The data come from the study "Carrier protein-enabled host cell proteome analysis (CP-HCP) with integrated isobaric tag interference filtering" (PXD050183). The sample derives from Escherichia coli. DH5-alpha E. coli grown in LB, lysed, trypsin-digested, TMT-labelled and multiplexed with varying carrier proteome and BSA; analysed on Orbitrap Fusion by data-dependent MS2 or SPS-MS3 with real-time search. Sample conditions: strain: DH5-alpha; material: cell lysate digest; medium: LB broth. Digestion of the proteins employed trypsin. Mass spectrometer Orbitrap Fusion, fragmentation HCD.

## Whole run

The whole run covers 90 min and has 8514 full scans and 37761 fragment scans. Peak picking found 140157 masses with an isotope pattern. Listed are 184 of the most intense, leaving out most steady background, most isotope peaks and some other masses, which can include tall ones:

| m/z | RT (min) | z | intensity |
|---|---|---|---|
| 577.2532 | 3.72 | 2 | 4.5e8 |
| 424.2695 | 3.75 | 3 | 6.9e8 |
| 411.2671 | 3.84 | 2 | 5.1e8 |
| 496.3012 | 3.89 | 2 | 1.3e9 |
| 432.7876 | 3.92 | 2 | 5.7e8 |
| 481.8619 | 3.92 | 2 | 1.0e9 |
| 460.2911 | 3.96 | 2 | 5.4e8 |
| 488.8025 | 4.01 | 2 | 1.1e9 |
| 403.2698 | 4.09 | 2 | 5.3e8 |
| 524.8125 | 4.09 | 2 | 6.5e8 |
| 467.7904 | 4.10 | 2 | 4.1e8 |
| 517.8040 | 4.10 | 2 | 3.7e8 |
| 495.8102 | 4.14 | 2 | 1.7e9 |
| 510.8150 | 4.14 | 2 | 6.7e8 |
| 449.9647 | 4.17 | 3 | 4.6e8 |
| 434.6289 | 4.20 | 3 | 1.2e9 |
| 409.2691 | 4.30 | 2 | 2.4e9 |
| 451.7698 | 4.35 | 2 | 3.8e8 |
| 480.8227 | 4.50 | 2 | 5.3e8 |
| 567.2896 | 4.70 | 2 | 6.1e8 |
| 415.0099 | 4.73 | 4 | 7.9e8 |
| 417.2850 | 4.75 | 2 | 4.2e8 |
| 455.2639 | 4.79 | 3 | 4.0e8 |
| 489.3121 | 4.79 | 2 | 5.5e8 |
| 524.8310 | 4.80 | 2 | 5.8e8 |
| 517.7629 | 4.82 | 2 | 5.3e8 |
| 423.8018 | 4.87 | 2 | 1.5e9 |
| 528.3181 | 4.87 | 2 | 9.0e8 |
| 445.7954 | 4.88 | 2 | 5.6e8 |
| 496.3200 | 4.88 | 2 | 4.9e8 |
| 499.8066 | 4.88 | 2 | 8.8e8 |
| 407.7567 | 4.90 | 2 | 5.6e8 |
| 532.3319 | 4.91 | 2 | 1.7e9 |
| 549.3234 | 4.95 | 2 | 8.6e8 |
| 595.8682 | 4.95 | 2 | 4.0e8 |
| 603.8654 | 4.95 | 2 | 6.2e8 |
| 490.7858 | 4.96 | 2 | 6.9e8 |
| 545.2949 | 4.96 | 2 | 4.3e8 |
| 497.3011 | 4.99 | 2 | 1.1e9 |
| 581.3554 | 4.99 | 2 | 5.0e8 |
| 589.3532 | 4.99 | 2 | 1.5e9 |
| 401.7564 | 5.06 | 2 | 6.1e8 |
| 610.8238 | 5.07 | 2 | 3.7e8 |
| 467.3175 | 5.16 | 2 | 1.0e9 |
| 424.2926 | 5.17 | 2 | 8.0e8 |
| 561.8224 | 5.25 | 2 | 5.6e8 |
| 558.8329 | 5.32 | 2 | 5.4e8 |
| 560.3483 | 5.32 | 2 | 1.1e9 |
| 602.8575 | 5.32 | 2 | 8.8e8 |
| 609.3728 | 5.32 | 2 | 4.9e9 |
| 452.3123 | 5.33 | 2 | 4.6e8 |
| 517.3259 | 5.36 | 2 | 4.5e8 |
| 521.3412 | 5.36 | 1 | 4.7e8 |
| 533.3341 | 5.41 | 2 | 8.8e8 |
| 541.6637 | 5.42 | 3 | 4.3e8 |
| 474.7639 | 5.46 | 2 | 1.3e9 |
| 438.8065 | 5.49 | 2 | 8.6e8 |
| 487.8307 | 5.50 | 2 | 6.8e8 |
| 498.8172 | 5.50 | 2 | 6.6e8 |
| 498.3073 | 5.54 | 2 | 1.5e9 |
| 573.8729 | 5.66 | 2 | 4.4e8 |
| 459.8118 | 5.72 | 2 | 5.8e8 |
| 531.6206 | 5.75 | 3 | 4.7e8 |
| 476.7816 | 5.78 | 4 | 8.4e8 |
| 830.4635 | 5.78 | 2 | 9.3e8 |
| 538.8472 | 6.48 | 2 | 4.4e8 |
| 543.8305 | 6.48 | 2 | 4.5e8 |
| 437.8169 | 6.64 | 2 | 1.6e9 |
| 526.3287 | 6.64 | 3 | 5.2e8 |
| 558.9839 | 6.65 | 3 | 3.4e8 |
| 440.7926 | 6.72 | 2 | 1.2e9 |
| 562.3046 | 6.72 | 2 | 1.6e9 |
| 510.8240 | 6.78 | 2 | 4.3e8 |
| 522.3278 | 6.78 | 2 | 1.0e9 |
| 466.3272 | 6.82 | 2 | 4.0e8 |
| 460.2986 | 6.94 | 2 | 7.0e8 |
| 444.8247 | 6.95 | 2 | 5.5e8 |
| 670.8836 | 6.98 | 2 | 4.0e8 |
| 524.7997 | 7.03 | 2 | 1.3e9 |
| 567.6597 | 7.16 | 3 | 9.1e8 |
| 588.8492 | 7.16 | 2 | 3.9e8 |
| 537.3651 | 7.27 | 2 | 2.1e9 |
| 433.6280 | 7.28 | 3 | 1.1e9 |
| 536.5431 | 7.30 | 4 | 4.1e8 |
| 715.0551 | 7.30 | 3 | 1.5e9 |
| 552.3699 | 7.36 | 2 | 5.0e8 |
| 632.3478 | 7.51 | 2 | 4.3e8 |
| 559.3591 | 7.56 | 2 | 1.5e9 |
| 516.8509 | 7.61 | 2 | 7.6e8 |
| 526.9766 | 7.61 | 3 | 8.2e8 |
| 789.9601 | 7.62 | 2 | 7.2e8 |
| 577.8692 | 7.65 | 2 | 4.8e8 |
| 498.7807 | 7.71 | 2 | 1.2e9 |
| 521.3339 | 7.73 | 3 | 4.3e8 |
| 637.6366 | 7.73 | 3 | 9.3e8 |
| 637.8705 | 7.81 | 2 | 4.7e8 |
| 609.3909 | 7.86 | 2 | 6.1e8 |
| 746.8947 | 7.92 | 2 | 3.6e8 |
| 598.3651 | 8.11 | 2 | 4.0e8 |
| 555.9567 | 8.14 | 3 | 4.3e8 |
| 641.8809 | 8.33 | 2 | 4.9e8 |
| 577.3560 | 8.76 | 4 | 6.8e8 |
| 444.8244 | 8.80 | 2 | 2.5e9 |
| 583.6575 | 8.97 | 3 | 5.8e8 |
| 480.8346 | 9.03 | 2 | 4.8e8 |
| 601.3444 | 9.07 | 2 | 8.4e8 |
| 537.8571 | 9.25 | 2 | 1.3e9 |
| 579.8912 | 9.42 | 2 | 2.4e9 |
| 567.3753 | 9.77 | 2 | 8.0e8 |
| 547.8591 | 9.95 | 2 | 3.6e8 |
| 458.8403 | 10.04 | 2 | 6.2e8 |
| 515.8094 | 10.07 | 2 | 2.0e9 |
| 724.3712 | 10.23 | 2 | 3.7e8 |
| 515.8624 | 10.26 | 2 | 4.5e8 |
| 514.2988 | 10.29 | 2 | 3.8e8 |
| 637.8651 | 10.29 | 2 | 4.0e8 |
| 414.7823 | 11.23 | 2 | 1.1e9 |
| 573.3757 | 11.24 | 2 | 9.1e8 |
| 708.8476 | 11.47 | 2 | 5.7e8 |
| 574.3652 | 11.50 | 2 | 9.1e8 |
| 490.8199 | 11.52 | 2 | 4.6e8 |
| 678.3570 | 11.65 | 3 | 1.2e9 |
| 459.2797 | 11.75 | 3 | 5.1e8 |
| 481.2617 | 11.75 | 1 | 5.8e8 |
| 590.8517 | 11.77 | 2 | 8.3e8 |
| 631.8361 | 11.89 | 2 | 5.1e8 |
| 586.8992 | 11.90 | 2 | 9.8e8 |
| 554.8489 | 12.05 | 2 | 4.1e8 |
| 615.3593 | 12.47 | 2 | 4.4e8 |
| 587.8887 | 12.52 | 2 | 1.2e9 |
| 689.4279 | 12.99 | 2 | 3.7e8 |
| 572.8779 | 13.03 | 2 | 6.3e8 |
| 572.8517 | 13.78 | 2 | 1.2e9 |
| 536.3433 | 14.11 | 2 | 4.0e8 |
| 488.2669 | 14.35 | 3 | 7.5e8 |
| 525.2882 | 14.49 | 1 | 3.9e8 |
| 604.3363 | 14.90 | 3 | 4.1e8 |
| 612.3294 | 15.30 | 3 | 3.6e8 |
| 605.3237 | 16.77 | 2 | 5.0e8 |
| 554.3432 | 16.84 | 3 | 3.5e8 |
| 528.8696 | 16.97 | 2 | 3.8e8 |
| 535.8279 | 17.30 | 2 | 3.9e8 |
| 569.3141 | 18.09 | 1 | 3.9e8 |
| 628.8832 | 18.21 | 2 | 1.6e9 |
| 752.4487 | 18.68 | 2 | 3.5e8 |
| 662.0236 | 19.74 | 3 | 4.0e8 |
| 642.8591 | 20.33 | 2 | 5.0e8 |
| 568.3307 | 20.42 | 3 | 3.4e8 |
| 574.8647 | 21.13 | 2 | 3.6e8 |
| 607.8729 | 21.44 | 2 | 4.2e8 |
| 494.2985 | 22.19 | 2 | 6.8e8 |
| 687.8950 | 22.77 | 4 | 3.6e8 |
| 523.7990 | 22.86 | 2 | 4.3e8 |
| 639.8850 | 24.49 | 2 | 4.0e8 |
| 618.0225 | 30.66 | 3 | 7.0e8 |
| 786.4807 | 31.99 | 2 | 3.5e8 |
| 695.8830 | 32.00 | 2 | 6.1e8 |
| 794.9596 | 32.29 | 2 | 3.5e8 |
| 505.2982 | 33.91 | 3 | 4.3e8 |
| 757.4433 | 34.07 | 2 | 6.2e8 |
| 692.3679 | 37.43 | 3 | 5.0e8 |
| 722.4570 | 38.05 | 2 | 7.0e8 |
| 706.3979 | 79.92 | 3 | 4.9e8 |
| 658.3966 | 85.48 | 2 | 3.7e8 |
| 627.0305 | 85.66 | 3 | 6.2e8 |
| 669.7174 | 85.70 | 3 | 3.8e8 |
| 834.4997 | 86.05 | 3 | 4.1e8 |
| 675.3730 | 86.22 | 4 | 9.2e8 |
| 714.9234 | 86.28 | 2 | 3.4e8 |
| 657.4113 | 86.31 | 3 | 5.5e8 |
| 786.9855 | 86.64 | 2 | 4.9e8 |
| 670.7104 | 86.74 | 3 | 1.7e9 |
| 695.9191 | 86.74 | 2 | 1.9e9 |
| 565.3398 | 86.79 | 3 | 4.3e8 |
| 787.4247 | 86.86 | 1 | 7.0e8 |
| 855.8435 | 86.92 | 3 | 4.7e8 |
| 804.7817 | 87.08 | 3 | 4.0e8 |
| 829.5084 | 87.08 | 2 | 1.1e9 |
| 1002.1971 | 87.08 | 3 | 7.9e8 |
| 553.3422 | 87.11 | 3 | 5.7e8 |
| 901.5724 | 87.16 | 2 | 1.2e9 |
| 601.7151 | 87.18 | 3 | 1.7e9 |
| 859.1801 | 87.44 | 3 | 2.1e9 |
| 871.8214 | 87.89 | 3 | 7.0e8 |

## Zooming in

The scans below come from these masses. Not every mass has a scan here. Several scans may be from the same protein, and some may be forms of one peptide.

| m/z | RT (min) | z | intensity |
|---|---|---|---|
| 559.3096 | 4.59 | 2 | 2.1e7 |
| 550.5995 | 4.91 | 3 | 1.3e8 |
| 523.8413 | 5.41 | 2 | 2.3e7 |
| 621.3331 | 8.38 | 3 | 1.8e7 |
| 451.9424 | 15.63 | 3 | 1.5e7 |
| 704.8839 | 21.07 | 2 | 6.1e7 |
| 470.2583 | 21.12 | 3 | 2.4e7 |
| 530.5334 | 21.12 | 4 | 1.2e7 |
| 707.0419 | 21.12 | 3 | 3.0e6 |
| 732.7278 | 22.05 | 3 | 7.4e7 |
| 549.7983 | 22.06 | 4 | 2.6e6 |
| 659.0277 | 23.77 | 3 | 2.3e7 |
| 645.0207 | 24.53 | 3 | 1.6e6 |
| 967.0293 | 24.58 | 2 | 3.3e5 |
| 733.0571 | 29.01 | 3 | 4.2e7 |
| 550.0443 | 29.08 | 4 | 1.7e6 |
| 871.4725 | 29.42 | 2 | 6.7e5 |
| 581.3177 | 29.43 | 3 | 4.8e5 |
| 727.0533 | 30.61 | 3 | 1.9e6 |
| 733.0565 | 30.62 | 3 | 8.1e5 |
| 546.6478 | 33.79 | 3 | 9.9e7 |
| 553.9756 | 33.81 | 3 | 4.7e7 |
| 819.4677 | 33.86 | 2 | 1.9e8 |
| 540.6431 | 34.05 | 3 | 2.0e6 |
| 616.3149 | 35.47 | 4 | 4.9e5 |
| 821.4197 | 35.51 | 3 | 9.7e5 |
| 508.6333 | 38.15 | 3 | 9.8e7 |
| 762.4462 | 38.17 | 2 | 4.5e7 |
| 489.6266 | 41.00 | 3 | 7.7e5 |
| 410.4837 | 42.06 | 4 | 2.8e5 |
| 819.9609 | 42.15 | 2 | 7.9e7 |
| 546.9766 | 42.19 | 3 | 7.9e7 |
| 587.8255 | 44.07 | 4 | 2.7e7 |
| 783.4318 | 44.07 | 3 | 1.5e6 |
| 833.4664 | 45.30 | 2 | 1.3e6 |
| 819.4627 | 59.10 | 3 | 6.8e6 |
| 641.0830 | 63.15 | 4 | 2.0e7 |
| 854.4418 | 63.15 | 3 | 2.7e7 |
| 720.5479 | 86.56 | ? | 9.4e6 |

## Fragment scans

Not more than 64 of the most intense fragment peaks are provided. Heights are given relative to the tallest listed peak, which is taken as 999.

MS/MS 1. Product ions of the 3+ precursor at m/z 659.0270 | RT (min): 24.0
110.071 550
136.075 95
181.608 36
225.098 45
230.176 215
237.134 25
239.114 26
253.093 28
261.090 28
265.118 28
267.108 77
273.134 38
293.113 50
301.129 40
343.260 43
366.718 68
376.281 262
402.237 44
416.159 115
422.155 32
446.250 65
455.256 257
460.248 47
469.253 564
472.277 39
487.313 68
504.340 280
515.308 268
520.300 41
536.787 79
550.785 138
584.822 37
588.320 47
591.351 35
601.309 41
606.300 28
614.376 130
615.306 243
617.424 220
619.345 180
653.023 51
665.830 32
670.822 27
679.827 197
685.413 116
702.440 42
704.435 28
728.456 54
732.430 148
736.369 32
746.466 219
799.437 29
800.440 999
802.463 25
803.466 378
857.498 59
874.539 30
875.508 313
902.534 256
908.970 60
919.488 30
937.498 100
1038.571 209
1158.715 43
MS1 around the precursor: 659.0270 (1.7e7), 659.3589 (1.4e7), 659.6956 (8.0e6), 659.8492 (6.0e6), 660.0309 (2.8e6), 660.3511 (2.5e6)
Candidate: [+229.1629]-LGDVADHYEELQK[+229.1629], probability 99%
Explained peaks:
ion	m/z
y1	376.281
y2	504.340
y3	617.424
y4	746.466
y5	875.508
y6	1038.571
y7++	588.320
b1	343.260
b3	515.308
b4	614.376
b5	685.413
b6	800.440
b7	937.498
b7++	469.253
b8++	550.785
b9++	615.306
b10++	679.827
b11++	736.369
y4-H2O	728.456
y5-H2O	857.498
b7-H2O	919.488
b7-H2O++	460.248
b9-H2O++	606.300
b10-H2O++	670.822
a3	487.313
prec-H2O+++	653.023
internal DH-CO	225.098
internal DH	253.093
internal YE-CO	265.118
internal HY-CO	273.134
internal YE	293.113
internal HY	301.129
internal DHY	416.159
internal YEE	422.155
imm. H	110.071
imm. Y	136.075

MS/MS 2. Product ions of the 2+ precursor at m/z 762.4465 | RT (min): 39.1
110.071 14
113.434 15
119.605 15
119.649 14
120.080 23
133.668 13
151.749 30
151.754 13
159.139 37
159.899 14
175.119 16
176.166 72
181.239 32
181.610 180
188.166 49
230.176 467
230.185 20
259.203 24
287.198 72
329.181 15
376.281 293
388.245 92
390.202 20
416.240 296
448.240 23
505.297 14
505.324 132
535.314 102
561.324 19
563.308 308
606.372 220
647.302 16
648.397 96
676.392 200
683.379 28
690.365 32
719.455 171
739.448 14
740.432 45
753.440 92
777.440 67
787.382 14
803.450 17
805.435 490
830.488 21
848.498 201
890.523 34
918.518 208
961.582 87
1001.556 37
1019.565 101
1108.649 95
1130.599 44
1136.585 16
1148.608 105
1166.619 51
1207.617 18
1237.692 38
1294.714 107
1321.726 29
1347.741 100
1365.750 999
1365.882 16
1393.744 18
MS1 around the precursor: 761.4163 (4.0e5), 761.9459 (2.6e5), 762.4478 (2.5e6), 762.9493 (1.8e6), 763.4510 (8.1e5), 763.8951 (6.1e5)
Candidate: [+229.1629]-GEFIEITEK[+229.1629], probability 99%
Explained peaks:
ion	m/z
y1	376.281
y2	505.324
y3	606.372
y4	719.455
y5	848.498
y6	961.582
y7	1108.649
y8	1237.692
b1	287.198
b2	416.240
b3	563.308
b4	676.392
b5	805.435
b6	918.518
b7	1019.565
b8	1148.608
y5-H2O	830.488
b7-H2O	1001.556
b8-H2O	1130.599
a1	259.203
a2	388.245
a3	535.314
a4	648.397
a5	777.440
a6	890.523
prec-H2O++	753.440
internal EFI	390.202
imm. F	120.080

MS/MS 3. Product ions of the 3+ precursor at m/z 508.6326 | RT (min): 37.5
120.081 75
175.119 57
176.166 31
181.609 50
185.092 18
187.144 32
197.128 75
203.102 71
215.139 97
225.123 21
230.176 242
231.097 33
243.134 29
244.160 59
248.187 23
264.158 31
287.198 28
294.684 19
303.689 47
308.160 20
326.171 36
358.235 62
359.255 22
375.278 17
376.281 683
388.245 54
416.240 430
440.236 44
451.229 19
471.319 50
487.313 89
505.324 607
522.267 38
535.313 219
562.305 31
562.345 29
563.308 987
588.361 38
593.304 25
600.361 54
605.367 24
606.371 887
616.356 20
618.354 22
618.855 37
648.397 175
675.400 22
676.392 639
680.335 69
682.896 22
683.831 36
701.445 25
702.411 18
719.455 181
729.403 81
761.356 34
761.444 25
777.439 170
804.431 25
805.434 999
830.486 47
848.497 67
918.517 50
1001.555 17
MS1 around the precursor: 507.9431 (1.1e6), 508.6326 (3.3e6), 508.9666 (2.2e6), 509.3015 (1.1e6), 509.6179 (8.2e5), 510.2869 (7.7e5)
Same neutral mass as scan 2, in a different charge state, but 2 min earlier. Shared peaks include scan 2's b4, b5, b6, y1, y2, y3, y4 and y5.
Candidate: [+229.1629]-GEFIEITEK[+229.1629], probability 99%
Explained peaks:
ion	m/z
y1	376.281
y2	505.324
y3	606.371
y3++	303.689
y4	719.455
y5	848.497
b1	287.198
b2	416.240
b3	563.308
b4	676.392
b5	805.434
b6	918.517
y1-NH3	359.255
y2-H2O	487.313
y2-H2O++	244.160
y3-H2O	588.361
y3-H2O++	294.684
y4-H2O	701.445
y5-H2O	830.486
b7-H2O	1001.555
a2	388.245
a3	535.313
a4	648.397
a5	777.439
internal IT-CO	187.144
internal IT-H2O	197.128
internal IT	215.139
imm. F	120.081

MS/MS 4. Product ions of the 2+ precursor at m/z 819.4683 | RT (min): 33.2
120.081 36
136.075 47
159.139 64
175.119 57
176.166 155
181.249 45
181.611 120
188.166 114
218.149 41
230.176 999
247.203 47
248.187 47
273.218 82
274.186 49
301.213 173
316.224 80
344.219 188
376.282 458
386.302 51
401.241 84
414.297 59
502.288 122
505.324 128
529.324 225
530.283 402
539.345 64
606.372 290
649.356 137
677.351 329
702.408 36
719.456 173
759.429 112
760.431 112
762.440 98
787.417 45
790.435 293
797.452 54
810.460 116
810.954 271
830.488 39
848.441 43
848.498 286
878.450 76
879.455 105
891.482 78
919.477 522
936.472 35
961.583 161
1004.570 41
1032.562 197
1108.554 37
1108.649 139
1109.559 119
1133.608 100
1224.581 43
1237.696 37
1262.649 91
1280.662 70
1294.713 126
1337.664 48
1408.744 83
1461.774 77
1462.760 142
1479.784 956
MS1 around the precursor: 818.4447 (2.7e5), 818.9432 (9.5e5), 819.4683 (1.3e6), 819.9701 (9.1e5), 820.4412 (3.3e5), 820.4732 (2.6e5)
Relative to scan 2, this peptide measures about 114.04 Da heavier. Shared peaks include that scan's y1, y2, y3, y4, y5, y6, y7 and y8. Moved by the same mass: that scan's b1 to 401.241 (b2 here), b2 to 530.283 (b3 here), b3 to 677.351 (b4 here), b4 to 790.435 (b5 here), b5 to 919.477 (b6 here).
Candidate: [+229.1629]-NGEFIEITEK[+229.1629], probability 99%
Explained peaks:
ion	m/z
y1	376.282
y2	505.324
y3	606.372
y4	719.456
y5	848.498
y6	961.583
y7	1108.649
y8	1237.696
y9	1294.713
b1	344.219
b2	401.241
b3	530.283
b4	677.351
b5	790.435
b6	919.477
b7	1032.562
b8	1133.608
b9	1262.649
y5-H2O	830.488
a1	316.224
a3	502.288
a4	649.356
a5	762.440
a6	891.482
a7	1004.570
prec-H2O++	810.460
prec-NH3++	810.954
imm. F	120.081
Likely co-fragmented peptide: [+229.1629]-AIDFSDGYYK[+229.1629] (2+, m/z 818.94): b2 414.297, b3 529.324, y2 539.345, y3 702.408, y4 759.429, b6 878.450, y7 1108.554

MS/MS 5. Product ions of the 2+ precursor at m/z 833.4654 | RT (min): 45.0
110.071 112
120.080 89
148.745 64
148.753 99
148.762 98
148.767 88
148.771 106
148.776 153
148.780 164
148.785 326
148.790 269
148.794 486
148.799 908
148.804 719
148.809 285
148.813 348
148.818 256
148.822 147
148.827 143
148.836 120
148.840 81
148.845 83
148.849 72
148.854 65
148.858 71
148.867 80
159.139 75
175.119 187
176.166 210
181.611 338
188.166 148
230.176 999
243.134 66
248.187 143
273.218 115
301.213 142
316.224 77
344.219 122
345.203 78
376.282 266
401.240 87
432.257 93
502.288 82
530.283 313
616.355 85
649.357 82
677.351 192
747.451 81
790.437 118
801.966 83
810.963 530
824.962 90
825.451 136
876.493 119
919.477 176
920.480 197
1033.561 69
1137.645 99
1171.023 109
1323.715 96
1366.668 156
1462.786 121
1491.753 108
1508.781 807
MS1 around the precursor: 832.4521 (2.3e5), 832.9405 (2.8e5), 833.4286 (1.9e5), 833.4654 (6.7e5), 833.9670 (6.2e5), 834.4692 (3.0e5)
Candidate: [+229.1629]-NGEFIEIT[+27.9949]EK[+229.1629], probability 40%
Explained peaks:
ion	m/z
y1	376.282
y4	747.451
y5	876.493
b1	344.219
b2	401.240
b3	530.283
b4	677.351
b5	790.437
b6	919.477
y3-H2O	616.355
a1	316.224
a3	502.288
a4	649.357
prec-NH3++	824.962
imm. F	120.080
b6 isotope	920.480

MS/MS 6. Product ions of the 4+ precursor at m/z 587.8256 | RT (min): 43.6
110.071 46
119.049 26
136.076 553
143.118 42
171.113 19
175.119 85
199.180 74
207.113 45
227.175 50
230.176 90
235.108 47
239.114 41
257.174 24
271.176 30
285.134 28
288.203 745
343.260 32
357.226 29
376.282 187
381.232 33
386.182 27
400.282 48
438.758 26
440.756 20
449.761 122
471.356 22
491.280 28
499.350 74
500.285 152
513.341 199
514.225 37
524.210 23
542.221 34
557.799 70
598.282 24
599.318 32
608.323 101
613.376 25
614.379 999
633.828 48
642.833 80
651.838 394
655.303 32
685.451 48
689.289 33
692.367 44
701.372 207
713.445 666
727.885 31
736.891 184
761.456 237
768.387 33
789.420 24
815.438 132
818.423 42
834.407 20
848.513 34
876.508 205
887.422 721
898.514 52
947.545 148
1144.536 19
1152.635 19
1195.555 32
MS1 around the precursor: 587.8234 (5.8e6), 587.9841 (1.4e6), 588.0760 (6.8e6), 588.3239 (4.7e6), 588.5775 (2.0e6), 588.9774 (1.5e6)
Candidate: [+229.1629]-LGVDVYAVSTDTHFTHK[+229.1629], probability 99%
Explained peaks:
ion	m/z
y1	376.282
y2	513.341
y2++	257.174
y4	761.456
y4++	381.232
y5	898.514
y5++	449.761
y6++	500.285
y7++	557.799
y8++	608.323
y9++	651.838
y10++	701.372
y11++	736.891
y12++	818.423
b1	343.260
b2	400.282
b3	499.350
b4	614.379
b5	713.445
b6	876.508
b7	947.545
y5-H2O++	440.756
y6-H2O++	491.280
y8-H2O++	599.318
y9-H2O++	642.833
y10-H2O++	692.367
y11-H2O++	727.885
a3	471.356
a5	685.451
a6	848.513
internal AV-CO	143.118
internal AV	171.113
internal YA-CO	207.113
internal YA	235.108
internal TH	239.114
internal HF	285.134
internal THF	386.182
imm. H	110.071
imm. Y	136.076

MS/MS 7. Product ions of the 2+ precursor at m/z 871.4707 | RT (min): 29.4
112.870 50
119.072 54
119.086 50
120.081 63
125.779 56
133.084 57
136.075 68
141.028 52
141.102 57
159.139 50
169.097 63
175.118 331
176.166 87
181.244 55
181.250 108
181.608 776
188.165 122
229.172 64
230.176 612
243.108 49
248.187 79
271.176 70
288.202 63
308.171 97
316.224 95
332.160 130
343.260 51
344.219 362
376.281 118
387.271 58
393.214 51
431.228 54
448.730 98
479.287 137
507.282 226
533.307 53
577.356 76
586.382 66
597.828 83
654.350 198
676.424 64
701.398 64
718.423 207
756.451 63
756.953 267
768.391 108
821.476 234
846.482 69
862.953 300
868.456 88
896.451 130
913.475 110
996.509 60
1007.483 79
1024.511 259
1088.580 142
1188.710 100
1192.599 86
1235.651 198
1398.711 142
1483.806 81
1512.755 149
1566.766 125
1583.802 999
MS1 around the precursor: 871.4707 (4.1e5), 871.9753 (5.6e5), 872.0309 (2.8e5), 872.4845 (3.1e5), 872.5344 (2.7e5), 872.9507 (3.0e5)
Candidate: [+229.1629]-NYFNQQPAYVLR, probability 99%
Explained peaks:
ion	m/z
y1	175.118
y2	288.202
y3	387.271
y6	718.423
y7	846.482
y9	1088.580
y10	1235.651
y11	1398.711
b1	344.219
b2	507.282
b3	654.350
b4	768.391
b5	896.451
b6	1024.511
b8	1192.599
y2-NH3	271.176
y4-NH3	533.307
y6-NH3	701.398
b6-NH3	1007.483
a1	316.224
a2	479.287
a5	868.456
a6	996.509
prec-NH3++	862.953
internal PAY	332.160
internal PAYV	431.228
imm. F	120.081
imm. Y	136.075

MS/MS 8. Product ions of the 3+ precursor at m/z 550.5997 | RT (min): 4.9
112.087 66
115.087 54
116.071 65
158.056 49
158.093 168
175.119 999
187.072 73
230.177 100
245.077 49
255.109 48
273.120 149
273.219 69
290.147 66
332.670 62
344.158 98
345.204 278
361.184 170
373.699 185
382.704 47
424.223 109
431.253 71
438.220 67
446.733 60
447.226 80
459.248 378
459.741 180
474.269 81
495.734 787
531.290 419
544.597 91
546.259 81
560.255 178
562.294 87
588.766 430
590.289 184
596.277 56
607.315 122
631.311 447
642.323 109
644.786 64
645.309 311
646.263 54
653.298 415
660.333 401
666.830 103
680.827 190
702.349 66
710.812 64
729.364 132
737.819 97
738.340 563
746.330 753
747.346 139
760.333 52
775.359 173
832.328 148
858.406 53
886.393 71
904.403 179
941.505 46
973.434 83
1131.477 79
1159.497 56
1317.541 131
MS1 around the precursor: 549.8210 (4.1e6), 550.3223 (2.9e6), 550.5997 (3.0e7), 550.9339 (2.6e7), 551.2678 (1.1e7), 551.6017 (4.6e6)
Candidate: no peptide assigned

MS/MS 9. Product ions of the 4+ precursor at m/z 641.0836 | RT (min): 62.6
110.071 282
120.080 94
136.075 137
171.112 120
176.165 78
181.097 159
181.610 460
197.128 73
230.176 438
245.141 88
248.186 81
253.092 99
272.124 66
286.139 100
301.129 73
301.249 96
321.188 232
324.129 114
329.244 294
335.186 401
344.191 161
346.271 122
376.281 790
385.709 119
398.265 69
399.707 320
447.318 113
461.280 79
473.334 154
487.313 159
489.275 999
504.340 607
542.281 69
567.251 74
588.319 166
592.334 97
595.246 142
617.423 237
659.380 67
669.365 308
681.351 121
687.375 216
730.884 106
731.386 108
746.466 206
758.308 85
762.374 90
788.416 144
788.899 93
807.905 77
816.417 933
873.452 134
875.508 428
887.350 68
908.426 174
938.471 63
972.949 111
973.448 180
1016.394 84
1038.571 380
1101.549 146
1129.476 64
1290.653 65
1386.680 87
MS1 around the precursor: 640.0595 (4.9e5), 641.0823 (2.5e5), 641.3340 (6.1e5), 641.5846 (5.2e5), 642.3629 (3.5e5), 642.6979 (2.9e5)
Compared with scan 1, the neutral mass is about 586.25 Da heavier. The peaks in common include that scan's y1, y2, y3, y4, y5, y6 and y7++. Moved by the same mass, divided by the ion's charge: scan 1's b3 to 1101.549 (b8 here), b6 to 1386.680 (b11 here), b7++ to 762.374 (b12++ here), b9++ to 908.426 (b14++ here), b10++ to 972.949 (b15++ here).
Candidate: [+229.1629]-VC[+57.0215]PTELGDVADHYEELQK[+229.1629], probability 99%
Explained peaks:
ion	m/z
y1	376.281
y2	504.340
y3	617.423
y4	746.466
y5	875.508
y6	1038.571
y7++	588.319
y8	1290.653
y9++	681.351
y10++	730.884
y13++	873.452
b1	329.244
b2	489.275
b4	687.375
b5	816.417
b8	1101.549
b11	1386.680
b12++	762.374
b14++	908.426
b15++	972.949
y2-NH3	487.313
y12-H2O++	807.905
b4-H2O	669.365
a1	301.249
a2	461.280
a4	659.380
a5	788.416
internal LG	171.112
internal DH	253.092
internal GDV	272.124
internal LGD	286.139
internal HY	301.129
internal ADH	324.129
imm. H	110.071
imm. Y	136.075
y10++ isotope	731.386
b15++ isotope	973.448

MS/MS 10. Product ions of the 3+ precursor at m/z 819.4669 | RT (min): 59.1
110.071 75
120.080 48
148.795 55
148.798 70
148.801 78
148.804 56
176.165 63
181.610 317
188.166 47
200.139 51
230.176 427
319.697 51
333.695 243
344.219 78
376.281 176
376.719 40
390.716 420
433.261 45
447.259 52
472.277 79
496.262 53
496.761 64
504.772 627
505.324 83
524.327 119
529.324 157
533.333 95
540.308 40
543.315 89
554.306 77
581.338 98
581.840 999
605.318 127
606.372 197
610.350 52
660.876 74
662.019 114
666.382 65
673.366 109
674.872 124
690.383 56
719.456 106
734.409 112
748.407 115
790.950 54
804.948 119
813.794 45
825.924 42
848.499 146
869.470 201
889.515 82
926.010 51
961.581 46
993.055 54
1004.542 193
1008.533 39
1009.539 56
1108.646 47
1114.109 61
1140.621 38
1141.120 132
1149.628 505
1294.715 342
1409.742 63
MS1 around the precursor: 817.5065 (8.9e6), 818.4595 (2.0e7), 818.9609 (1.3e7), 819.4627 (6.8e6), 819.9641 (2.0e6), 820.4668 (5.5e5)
Compared with scan 4, this peptide measures about 818.46 Da heavier. Recurring here: that scan's y1, y2, y3, y4, y5, y6, y7 and y9.
Candidate: [+229.1629]-NQAFK[+229.1629]N[+0.9840]GEFIEITEK[+229.1629], probability 99%
Explained peaks:
ion	m/z
y1	376.281
y2	505.324
y3	606.372
y4	719.456
y5	848.499
y6	961.581
y7	1108.646
y9	1294.715
y10	1409.742
y13++	993.055
b1	344.219
b2	472.277
b3	543.315
b4	690.383
b5++	524.327
b6++	581.840
b7++	610.350
b8++	674.872
b9++	748.407
b10++	804.948
b11++	869.470
b12++	926.010
b4-NH3	673.366
prec-NH3+++	813.794
imm. F	120.080

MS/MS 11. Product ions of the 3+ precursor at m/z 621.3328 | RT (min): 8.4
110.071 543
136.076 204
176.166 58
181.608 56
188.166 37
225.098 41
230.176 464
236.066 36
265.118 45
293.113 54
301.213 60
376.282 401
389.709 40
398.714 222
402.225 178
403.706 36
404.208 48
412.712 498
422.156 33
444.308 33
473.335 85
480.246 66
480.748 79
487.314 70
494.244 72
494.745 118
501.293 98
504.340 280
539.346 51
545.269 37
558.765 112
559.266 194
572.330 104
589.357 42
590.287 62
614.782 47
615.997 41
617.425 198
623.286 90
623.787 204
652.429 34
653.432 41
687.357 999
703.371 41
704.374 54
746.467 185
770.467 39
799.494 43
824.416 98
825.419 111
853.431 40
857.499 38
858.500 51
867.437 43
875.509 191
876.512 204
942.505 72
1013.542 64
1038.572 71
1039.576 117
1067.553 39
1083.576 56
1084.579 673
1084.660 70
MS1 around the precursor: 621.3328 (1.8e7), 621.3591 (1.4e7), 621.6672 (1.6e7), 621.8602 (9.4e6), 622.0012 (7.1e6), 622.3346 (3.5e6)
Against scan 1, the neutral mass is about 113.08 Da lighter. Recurring here: that scan's y1, y2, y3, y4, y5 and y6. Moved by the same mass: that scan's b3 to 402.225 (b2 here), b4 to 501.293 (b3 here), b5 to 572.330 (b4 here), b6 to 687.357 (b5 here), b7 to 824.416 (b6 here).
Candidate: [+229.1629]-GDVADHYEELQK[+229.1629], probability 99%
Explained peaks:
ion	m/z
y1	376.282
y2	504.340
y3	617.425
y4	746.467
y5	875.509
y6	1038.572
b2	402.225
b3	501.293
b4	572.330
b5	687.357
b6	824.416
b6++	412.712
b7++	494.244
b8++	558.765
b9++	623.286
y2-NH3	487.314
y5-H2O	857.499
b6-H2O++	403.706
internal YE-CO	265.118
internal YE	293.113
imm. H	110.071
imm. Y	136.076
y5 isotope	876.512

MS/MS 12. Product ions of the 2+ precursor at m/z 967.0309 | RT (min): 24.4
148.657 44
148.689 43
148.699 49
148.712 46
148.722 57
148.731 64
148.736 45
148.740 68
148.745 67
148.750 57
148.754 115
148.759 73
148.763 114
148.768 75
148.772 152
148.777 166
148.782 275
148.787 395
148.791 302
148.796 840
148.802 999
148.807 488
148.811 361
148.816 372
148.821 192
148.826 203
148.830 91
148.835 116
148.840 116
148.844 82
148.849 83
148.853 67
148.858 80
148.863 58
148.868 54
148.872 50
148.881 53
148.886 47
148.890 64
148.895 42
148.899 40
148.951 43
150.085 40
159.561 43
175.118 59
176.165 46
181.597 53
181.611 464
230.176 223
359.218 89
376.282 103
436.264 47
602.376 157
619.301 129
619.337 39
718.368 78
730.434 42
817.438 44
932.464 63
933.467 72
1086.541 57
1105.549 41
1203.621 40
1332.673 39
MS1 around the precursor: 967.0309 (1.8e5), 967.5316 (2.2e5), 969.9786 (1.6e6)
Candidate: [+229.1629]-EMEVVDATVQPEK[+229.1629], probability 90%
Explained peaks:
ion	m/z
y1	376.282
y3	602.376
y4	730.434
b1	359.218
b3	619.301
b4	718.368
b5	817.438
b6	932.464
b9	1203.621
b8-H2O	1086.541
b6 isotope	933.467

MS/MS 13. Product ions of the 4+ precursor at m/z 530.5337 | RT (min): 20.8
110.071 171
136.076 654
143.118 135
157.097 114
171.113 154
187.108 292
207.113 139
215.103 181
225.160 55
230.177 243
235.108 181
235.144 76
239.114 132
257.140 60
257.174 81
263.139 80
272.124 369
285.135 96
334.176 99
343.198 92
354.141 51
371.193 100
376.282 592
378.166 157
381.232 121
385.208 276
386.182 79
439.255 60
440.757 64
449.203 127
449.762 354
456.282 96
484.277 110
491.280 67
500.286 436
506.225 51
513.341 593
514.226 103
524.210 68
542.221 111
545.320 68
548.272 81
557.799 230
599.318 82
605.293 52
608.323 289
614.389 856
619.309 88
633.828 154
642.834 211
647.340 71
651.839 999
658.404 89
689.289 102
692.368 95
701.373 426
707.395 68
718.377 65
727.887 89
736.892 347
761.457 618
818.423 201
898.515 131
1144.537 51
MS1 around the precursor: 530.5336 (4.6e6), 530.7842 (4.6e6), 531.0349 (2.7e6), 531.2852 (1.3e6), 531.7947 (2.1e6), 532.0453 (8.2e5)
Compared with scan 6, the neutral mass is about 229.17 Da lighter. Recurring here: scan 6's y5++, y6++, y7++, y8++, y9++, y10++, y11++ and y12++. Moved by the same mass: scan 6's b2 to 171.113, b4 to 385.208, b5 to 484.277, b6 to 647.340, b7 to 718.377.
Candidate: LGVDVYAVSTDTHFTHK[+229.1629], probability 99%
Explained peaks:
ion	m/z
y1	376.282
y2	513.341
y2++	257.174
y3	614.389
y4	761.457
y4++	381.232
y5	898.515
y5++	449.762
y6++	500.286
y7++	557.799
y8++	608.323
y9++	651.839
y10++	701.373
y11++	736.892
y12++	818.423
b2	171.113
b4	385.208
b5	484.277
b6	647.340
b7	718.377
y5-H2O++	440.757
y6-H2O++	491.280
y8-H2O++	599.318
y9-H2O++	642.834
y10-H2O++	692.368
y11-H2O++	727.887
a2	143.118
a5	456.282
internal GV	157.097
internal VS	187.108
internal YA-CO	207.113
internal VD	215.103
internal YA	235.108
internal VY-CO	235.144
internal TH	239.114
internal HF-CO	257.140
internal VY	263.139
internal GVD	272.124
internal HF	285.135
internal VYA	334.176
internal DTH	354.141
internal GVDV	371.193
internal DVY	378.166
internal THF	386.182
internal DVYA	449.203
imm. H	110.071
imm. Y	136.076

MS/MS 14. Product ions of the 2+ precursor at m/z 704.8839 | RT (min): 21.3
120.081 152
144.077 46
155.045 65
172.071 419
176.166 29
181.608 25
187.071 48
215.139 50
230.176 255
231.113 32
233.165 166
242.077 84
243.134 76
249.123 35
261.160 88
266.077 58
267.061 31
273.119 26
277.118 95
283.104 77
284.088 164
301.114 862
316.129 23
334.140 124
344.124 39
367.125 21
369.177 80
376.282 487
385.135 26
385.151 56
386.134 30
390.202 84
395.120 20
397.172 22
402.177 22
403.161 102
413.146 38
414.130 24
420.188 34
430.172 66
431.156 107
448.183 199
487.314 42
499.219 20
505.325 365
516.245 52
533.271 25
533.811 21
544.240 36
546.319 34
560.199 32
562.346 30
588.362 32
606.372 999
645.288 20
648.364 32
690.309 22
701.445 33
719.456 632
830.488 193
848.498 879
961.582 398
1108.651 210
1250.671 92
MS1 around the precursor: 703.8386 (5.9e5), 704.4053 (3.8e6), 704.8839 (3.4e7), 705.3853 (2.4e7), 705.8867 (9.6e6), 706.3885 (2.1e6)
Against scan 4, this peptide measures about 229.17 Da lighter. Shared peaks include that scan's y1, y2, y3, y4, y5, y6 and y7. Shifted by that mass: that scan's b2 to 172.071, b3 to 301.114, b4 to 448.183, b6 to 690.309.
Candidate: NGEFIEITEK[+229.1629], probability 99%
Explained peaks:
ion	m/z
y1	376.282
y2	505.325
y3	606.372
y4	719.456
y5	848.498
y6	961.582
y7	1108.651
b2	172.071
b3	301.114
b4	448.183
b6	690.309
y2-H2O	487.314
y3-H2O	588.362
y4-H2O	701.445
y5-H2O	830.488
y7-NH3++	546.319
b2-NH3	155.045
b3-H2O	283.104
b3-NH3	284.088
b4-H2O	430.172
b4-NH3	431.156
b5-NH3	544.240
a2	144.077
a3	273.119
a4	420.188
internal GE	187.071
internal IT	215.139
internal FI-CO	233.165
internal IE	243.134
internal EF-CO	249.123
internal FI	261.160
internal EF	277.118
internal GEF-H2O	316.129
internal GEF	334.140
internal EFI	390.202
imm. F	120.081

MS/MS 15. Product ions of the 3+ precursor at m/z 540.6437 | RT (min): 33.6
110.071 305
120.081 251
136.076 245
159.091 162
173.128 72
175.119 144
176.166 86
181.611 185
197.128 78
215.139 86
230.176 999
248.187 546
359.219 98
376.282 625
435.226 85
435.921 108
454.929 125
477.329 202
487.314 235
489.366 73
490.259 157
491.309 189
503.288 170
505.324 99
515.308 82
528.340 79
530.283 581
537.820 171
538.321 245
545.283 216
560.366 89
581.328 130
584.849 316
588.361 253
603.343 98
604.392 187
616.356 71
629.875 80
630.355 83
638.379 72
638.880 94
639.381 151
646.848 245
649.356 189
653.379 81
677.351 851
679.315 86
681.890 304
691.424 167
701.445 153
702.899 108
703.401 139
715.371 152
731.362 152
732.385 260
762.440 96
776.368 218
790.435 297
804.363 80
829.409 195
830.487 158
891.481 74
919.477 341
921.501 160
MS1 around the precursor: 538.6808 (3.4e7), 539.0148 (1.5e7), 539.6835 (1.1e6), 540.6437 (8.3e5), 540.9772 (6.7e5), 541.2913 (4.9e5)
Compared with scan 4, this peptide measures about 18.01 Da lighter. The peaks in common include that scan's b3, b4, b5, b6, y1 and y2. Shifted by that mass: scan 4's y3 to 588.361, y4 to 701.445, y5 to 830.487.
Candidate: [+229.1629]-NGEFIEIT[-18.0106]EK[+229.1629], probability 80%; else [+229.1629]-NGEFIEITE[-18.0106]K[+229.1629], probability 10%
Explained peaks for the leading candidate:
ion	m/z
y1	376.282
y2	505.324
y3	588.361
y4	701.445
y5	830.487
b3	530.283
b4	677.351
b5	790.435
b6	919.477
y2-H2O	487.314
a4	649.356
a5	762.440
a6	891.481
internal FIEI	503.288
imm. F	120.081

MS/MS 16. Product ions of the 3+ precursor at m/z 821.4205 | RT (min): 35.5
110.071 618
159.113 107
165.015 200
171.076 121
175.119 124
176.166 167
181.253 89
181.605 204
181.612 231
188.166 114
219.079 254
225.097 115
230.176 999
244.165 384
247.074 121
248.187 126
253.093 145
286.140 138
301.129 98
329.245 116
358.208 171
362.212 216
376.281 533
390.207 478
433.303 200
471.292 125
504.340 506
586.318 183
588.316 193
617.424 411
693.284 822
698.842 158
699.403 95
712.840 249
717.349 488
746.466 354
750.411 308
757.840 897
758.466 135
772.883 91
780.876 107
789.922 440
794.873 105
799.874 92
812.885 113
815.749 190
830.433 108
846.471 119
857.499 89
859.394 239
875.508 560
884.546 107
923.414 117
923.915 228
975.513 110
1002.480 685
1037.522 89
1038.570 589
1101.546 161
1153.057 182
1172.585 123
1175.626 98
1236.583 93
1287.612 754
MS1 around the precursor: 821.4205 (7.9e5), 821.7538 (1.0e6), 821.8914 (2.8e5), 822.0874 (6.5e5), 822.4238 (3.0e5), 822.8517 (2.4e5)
Relative to scan 9, this peptide measures about 99.07 Da lighter. Recurring here: that scan's y1, y2, y3, y4, y5, y6 and y7++. Shifted by that mass, divided by the ion's charge: scan 9's b2 to 390.207 (b1 here), b5 to 717.349 (b4 here), b8 to 1002.480 (b7 here), b11 to 1287.612 (b10 here), b12++ to 712.840 (b11++ here).
Candidate: [+229.1629]-C[+57.0215]PTELGDVADHYEELQK[+229.1629], probability 99%
Explained peaks:
ion	m/z
y1	376.281
y2	504.340
y3	617.424
y4	746.466
y5	875.508
y6	1038.570
y7	1175.626
y7++	588.316
b1	390.207
b4	717.349
b5	830.433
b7	1002.480
b8	1101.546
b9	1172.585
b10	1287.612
b11++	712.840
b14++	923.414
y5-H2O	857.499
a1	362.212
prec-NH3+++	815.749
internal DH-CO	225.097
internal DH	253.093
internal LGD	286.140
internal HY	301.129
imm. H	110.071
b14++ isotope	923.915

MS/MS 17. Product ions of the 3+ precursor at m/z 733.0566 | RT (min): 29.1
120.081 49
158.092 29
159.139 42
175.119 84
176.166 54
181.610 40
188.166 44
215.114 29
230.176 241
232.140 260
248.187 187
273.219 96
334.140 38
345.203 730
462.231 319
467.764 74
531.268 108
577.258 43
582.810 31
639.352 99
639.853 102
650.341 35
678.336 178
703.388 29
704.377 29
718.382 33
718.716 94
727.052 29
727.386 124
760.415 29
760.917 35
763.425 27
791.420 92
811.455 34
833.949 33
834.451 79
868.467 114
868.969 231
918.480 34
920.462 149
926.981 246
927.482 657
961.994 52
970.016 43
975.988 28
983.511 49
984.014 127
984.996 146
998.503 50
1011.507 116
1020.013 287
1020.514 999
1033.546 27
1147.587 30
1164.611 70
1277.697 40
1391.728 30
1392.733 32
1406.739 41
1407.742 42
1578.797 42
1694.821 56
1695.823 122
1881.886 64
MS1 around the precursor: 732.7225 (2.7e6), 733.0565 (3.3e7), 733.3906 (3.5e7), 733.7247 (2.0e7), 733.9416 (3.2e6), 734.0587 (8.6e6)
Candidate: [+229.1629]-N[+0.9840]GEFIEITEK[+229.1629]DTEGR, probability 99%
Explained peaks:
ion	m/z
y1	175.119
y2	232.140
y4	462.231
y5	577.258
y6++	467.764
y8	1164.611
y8++	582.810
y9	1277.697
y9++	639.352
y10	1406.739
y11++	760.415
y12++	833.949
y14++	926.981
b1	345.203
b3	531.268
b4	678.336
b5	791.420
b6	920.462
b7	1033.546
b11++	868.467
b13++	983.511
y1-NH3	158.092
y2-NH3	215.114
y8-NH3	1147.587
a4	650.341
a5	763.425
prec-H2O+++	727.052
prec-NH3+++	727.386
internal GEF	334.140
internal TEK[+229.1629]D	703.388
imm. F	120.081
y9++ isotope	639.853
y11++ isotope	760.917
b11++ isotope	868.969
y10 isotope	1407.742

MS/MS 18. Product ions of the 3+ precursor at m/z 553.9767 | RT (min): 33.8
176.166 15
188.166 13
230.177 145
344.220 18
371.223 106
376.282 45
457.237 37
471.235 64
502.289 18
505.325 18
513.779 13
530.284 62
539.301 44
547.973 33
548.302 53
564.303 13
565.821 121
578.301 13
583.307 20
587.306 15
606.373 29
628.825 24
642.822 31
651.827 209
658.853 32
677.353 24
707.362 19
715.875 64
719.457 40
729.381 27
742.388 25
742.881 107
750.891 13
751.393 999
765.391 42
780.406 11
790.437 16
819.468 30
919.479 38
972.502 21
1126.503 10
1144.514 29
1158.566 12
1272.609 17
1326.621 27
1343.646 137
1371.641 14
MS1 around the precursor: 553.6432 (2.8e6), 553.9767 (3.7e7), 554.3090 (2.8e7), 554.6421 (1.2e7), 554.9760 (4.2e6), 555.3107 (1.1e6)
Relative to scan 4, this peptide measures about 21.99 Da heavier. Shared peaks include that scan's b1, b3, b4, b5, y1, y2, y3 and y4.
Candidate: [+229.1629]-NGEFIEITEK[+229.1629] with a sodium ion in place of a proton (+21.982 Da) (unlocalised), probability 90%
Explained peaks:
ion	m/z
y1	376.282
y2	505.325
y3	606.373
y4	719.457
y7++	565.821
y9++	658.853
b1	344.220
b3	530.284
b4	677.353
b5	790.437
a3	502.289
prec-H2O+++	547.973
prec-NH3+++	548.302

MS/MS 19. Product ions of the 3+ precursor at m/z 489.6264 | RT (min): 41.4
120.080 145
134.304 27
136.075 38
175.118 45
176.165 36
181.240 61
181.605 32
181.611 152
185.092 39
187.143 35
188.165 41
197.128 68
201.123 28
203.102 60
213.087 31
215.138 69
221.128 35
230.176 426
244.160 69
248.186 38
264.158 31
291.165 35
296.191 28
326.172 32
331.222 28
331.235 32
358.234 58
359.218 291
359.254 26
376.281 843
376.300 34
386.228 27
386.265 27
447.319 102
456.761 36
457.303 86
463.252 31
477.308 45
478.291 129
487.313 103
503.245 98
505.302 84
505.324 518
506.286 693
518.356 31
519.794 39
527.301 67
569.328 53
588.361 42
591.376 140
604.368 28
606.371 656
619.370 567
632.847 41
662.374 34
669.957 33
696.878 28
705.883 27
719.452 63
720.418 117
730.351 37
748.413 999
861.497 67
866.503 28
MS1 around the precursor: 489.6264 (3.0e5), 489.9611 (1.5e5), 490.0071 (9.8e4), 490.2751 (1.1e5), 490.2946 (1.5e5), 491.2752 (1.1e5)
Relative to scan 3, this peptide measures about 57.02 Da lighter. The peaks in common include that scan's y1, y2, y3 and y4. Shifted by that mass: that scan's b2 to 359.218 (b1 here), b3 to 506.286 (b2 here), b4 to 619.370 (b3 here), b5 to 748.413 (b4 here), b6 to 861.497 (b5 here).
Candidate: [+229.1629]-EFIEITEK[+229.1629], probability 99%
Explained peaks:
ion	m/z
y1	376.281
y2	505.324
y3	606.371
y4	719.452
b1	359.218
b2	506.286
b3	619.370
b4	748.413
b5	861.497
y1-NH3	359.254
y2-H2O	487.313
y2-H2O++	244.160
y3-H2O	588.361
a1	331.222
a2	478.291
a3	591.376
a4	720.418
imm. F	120.080

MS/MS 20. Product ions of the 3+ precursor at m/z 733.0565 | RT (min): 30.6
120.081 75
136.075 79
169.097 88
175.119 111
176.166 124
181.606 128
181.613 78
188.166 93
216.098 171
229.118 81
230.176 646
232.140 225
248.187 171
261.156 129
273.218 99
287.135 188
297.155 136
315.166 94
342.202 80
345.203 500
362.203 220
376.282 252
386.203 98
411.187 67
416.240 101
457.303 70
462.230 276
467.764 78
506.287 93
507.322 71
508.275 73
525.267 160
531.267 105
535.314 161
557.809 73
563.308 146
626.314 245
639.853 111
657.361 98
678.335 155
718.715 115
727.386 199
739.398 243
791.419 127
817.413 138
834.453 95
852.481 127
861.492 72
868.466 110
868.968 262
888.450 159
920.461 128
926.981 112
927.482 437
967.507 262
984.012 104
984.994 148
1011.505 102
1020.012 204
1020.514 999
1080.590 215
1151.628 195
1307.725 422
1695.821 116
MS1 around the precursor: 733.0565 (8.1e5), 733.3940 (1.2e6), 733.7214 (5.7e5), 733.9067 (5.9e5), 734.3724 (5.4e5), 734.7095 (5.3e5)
The same precursor as scan 17, but 2 min later. Shared peaks include scan 17's b5, b6, b11++, y1, y2, y4, y6++ and y14++.
Candidate: [+229.1629]-N[+0.9840]GEFIEITEK[+229.1629]DTEGR, probability 99%
Explained peaks:
ion	m/z
y1	175.119
y2	232.140
y4	462.230
y6++	467.764
y14++	926.981
b1	345.203
b3	531.267
b4	678.335
b5	791.419
b6	920.461
b11++	868.466
prec-NH3+++	727.386
imm. F	120.081

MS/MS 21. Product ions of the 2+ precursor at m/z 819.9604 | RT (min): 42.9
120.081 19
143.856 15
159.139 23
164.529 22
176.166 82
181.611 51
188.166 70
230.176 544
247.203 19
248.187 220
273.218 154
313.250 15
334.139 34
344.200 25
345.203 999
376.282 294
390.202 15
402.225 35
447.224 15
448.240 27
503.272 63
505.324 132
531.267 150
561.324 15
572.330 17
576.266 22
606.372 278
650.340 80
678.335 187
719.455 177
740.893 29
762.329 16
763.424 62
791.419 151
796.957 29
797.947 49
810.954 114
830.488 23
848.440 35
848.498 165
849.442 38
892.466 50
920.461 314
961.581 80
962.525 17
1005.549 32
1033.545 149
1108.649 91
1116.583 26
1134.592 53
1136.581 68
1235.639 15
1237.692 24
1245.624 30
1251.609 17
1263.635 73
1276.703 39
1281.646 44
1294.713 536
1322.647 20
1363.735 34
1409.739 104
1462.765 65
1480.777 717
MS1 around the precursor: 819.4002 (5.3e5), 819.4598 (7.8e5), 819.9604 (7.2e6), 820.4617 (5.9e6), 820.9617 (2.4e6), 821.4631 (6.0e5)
Relative to scan 4, the neutral mass is about 0.98 Da heavier. Shared peaks include that scan's y2, y3, y4, y5, y6, y7, y8 and y9. Shifted by that mass: scan 4's b1 to 345.203, b2 to 402.225, b3 to 531.267, b4 to 678.335, b5 to 791.419.
Candidate: [+229.1629]-N[+0.9840]GEFIEITEK[+229.1629], probability 99%
Explained peaks:
ion	m/z
y1	376.282
y2	505.324
y3	606.372
y4	719.455
y5	848.498
y6	961.581
y7	1108.649
y8	1237.692
y9	1294.713
b1	345.203
b2	402.225
b3	531.267
b4	678.335
b5	791.419
b6	920.461
b7	1033.545
b8	1134.592
b9	1263.635
y5-H2O	830.488
y9-H2O	1276.703
b8-H2O	1116.583
b9-H2O	1245.624
a3	503.272
a4	650.340
a5	763.424
a6	892.466
a7	1005.549
a9	1235.639
prec-H2O++	810.954
internal GEF	334.139
internal EFI	390.202
internal GEFI	447.224
imm. F	120.081

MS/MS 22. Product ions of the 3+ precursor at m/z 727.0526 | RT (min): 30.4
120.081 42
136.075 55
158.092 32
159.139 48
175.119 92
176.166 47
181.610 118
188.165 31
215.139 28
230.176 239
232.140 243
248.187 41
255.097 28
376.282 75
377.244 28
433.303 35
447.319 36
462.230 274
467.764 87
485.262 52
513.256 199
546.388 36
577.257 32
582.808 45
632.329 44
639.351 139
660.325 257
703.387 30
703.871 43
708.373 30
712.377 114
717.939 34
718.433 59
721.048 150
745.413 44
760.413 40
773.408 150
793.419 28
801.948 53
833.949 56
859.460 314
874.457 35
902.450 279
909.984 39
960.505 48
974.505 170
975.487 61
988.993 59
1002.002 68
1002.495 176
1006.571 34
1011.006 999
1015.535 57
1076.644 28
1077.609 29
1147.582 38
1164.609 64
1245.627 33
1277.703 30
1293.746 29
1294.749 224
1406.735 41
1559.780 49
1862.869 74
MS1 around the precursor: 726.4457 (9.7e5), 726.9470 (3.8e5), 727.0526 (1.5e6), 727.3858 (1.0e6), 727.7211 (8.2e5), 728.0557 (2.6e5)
Against scan 20, this peptide measures about 18.01 Da lighter. The peaks in common include scan 20's y1, y2, y4 and y6++. Moved by the same mass, divided by the ion's charge: that scan's b3 to 513.256, b4 to 660.325, b5 to 773.408, b6 to 902.450, b11++ to 859.460.
Candidate: [+229.1629]-N[-17.0265]GEFIEITEK[+229.1629]DTEGR, probability 70%
Explained peaks:
ion	m/z
y1	175.119
y2	232.140
y4	462.230
y5	577.257
y6++	467.764
y8	1164.609
y8++	582.808
y9	1277.703
y9++	639.351
y10	1406.735
y10++	703.871
y11++	760.413
y12++	833.949
b3	513.256
b4	660.325
b5	773.408
b6	902.450
b7	1015.535
b9	1245.627
b10++	801.948
b11++	859.460
b12++	909.984
b13++	974.505
y1-NH3	158.092
y8-NH3	1147.582
a3	485.262
a4	632.329
a5	745.413
a6	874.457
prec-H2O+++	721.048
internal IT	215.139
internal TEK[+229.1629]D	703.387
imm. F	120.081

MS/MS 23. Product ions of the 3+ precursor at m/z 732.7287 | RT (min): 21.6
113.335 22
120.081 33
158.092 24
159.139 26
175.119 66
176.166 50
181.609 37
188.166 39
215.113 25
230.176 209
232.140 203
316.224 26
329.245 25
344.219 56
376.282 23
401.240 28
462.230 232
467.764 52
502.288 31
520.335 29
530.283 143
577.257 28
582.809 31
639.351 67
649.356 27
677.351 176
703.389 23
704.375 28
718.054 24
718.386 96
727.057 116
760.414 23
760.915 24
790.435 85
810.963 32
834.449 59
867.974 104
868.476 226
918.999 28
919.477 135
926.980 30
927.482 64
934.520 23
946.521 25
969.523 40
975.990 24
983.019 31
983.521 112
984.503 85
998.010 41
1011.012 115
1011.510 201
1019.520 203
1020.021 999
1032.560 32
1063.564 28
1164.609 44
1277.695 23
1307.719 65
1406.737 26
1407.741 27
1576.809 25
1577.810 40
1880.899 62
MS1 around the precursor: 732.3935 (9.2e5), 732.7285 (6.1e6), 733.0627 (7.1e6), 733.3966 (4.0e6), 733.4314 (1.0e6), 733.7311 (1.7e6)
Against scan 20, the neutral mass is about 0.98 Da lighter. The peaks in common include that scan's y1, y2, y4, y6++ and y14++. Moved by the same mass: scan 20's b1 to 344.219, b3 to 530.283, b4 to 677.351, b5 to 790.435, b6 to 919.477.
Candidate: [+229.1629]-NGEFIEITEK[+229.1629]DTEGR, probability 99%
Explained peaks:
ion	m/z
y1	175.119
y2	232.140
y4	462.230
y5	577.257
y6	934.520
y6++	467.764
y7	1063.564
y8	1164.609
y8++	582.809
y9	1277.695
y9++	639.351
y10	1406.737
y11++	760.414
y14++	926.980
b1	344.219
b2	401.240
b3	530.283
b4	677.351
b5	790.435
b6	919.477
b7	1032.560
b11++	867.974
b13++	983.019
y1-NH3	158.092
y2-NH3	215.113
a1	316.224
a3	502.288
a4	649.356
prec-NH3+++	727.057
internal TEK[+229.1629]D	703.389
imm. F	120.081
y11++ isotope	760.915
y14++ isotope	927.482
y10 isotope	1407.741

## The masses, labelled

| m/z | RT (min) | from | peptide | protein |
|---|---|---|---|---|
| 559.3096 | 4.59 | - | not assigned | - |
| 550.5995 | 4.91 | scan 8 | not assigned | - |
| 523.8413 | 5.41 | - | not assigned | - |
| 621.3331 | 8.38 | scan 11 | [+229.1629]-GDVADHYEELQK[+229.1629] | ahpC |
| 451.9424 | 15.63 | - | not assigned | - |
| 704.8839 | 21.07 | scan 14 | NGEFIEITEK[+229.1629] | ahpC |
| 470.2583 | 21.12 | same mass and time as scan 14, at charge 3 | NGEFIEITEK[+229.1629] | ahpC |
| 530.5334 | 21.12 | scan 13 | LGVDVYAVSTDTHFTHK[+229.1629] | ahpC |
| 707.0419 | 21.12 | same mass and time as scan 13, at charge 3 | LGVDVYAVSTDTHFTHK[+229.1629] | ahpC |
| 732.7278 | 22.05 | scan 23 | [+229.1629]-NGEFIEITEK[+229.1629]DTEGR | ahpC |
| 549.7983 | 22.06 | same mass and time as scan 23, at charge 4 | [+229.1629]-NGEFIEITEK[+229.1629]DTEGR | ahpC |
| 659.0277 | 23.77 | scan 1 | [+229.1629]-LGDVADHYEELQK[+229.1629] | ahpC |
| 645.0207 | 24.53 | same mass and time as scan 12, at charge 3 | [+229.1629]-EMEVVDATVQPEK[+229.1629] | yceB |
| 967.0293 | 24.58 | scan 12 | [+229.1629]-EMEVVDATVQPEK[+229.1629] | yceB |
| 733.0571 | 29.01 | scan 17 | [+229.1629]-N[+0.9840]GEFIEITEK[+229.1629]DTEGR | ahpC |
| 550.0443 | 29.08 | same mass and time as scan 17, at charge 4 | [+229.1629]-N[+0.9840]GEFIEITEK[+229.1629]DTEGR | ahpC |
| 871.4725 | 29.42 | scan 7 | [+229.1629]-NYFNQQPAYVLR | yceB |
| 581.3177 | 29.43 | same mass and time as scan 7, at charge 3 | [+229.1629]-NYFNQQPAYVLR | yceB |
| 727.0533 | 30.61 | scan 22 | [+229.1629]-N[-17.0265]GEFIEITEK[+229.1629]DTEGR (uncertain) | ahpC, if the peptide is right |
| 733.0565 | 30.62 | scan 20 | [+229.1629]-N[+0.9840]GEFIEITEK[+229.1629]DTEGR | ahpC |
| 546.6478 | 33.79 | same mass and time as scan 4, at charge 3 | [+229.1629]-NGEFIEITEK[+229.1629] | ahpC |
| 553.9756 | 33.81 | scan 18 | [+229.1629]-NGEFIEITEK[+229.1629] with a sodium ion in place of a proton (+21.982 Da); the site is not settled | ahpC |
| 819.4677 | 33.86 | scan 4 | [+229.1629]-NGEFIEITEK[+229.1629] | ahpC |
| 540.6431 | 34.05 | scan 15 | [+229.1629]-NGEFIEIT[-18.0106]EK[+229.1629] (site uncertain) | ahpC |
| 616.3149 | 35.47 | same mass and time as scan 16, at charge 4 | [+229.1629]-C[+57.0215]PTELGDVADHYEELQK[+229.1629] | ahpC |
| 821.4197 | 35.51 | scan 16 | [+229.1629]-C[+57.0215]PTELGDVADHYEELQK[+229.1629] | ahpC |
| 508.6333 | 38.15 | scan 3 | [+229.1629]-GEFIEITEK[+229.1629] | ahpC |
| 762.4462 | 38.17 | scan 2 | [+229.1629]-GEFIEITEK[+229.1629] | ahpC |
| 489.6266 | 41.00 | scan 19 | [+229.1629]-EFIEITEK[+229.1629] | ahpC |
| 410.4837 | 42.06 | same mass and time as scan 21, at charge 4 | [+229.1629]-N[+0.9840]GEFIEITEK[+229.1629] | ahpC |
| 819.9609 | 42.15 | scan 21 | [+229.1629]-N[+0.9840]GEFIEITEK[+229.1629] | ahpC |
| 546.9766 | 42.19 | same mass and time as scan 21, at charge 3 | [+229.1629]-N[+0.9840]GEFIEITEK[+229.1629] | ahpC |
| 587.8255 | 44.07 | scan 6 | [+229.1629]-LGVDVYAVSTDTHFTHK[+229.1629] | ahpC |
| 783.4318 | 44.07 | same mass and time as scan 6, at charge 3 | [+229.1629]-LGVDVYAVSTDTHFTHK[+229.1629] | ahpC |
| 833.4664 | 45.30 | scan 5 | [+229.1629]-NGEFIEIT[+27.9949]EK[+229.1629] (only a guess) | ahpC, if the peptide is right |
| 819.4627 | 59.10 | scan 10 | [+229.1629]-NQAFK[+229.1629]N[+0.9840]GEFIEITEK[+229.1629] | ahpC |
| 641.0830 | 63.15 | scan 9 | [+229.1629]-VC[+57.0215]PTELGDVADHYEELQK[+229.1629] | ahpC |
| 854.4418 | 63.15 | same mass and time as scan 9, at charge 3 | [+229.1629]-VC[+57.0215]PTELGDVADHYEELQK[+229.1629] | ahpC |
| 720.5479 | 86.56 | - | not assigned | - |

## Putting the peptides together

- Scans 1, 2, 3, 4, 6, 9, 10, 11, 13, 14, 15, 16, 17, 18, 19, 20, 21 and 23: 10 peptides of Alkyl hydroperoxide reductase C (ahpC, P0AE10). These scans cover residues 13-32 and 46-80 of its 187 residues. Scans 5 and 22 may belong here too.
- Scans 7 and 12: 2 peptides of Uncharacterized lipoprotein YceB (yceB, P0AB26). These scans cover residues 115-127 and 145-156 of its 186 residues.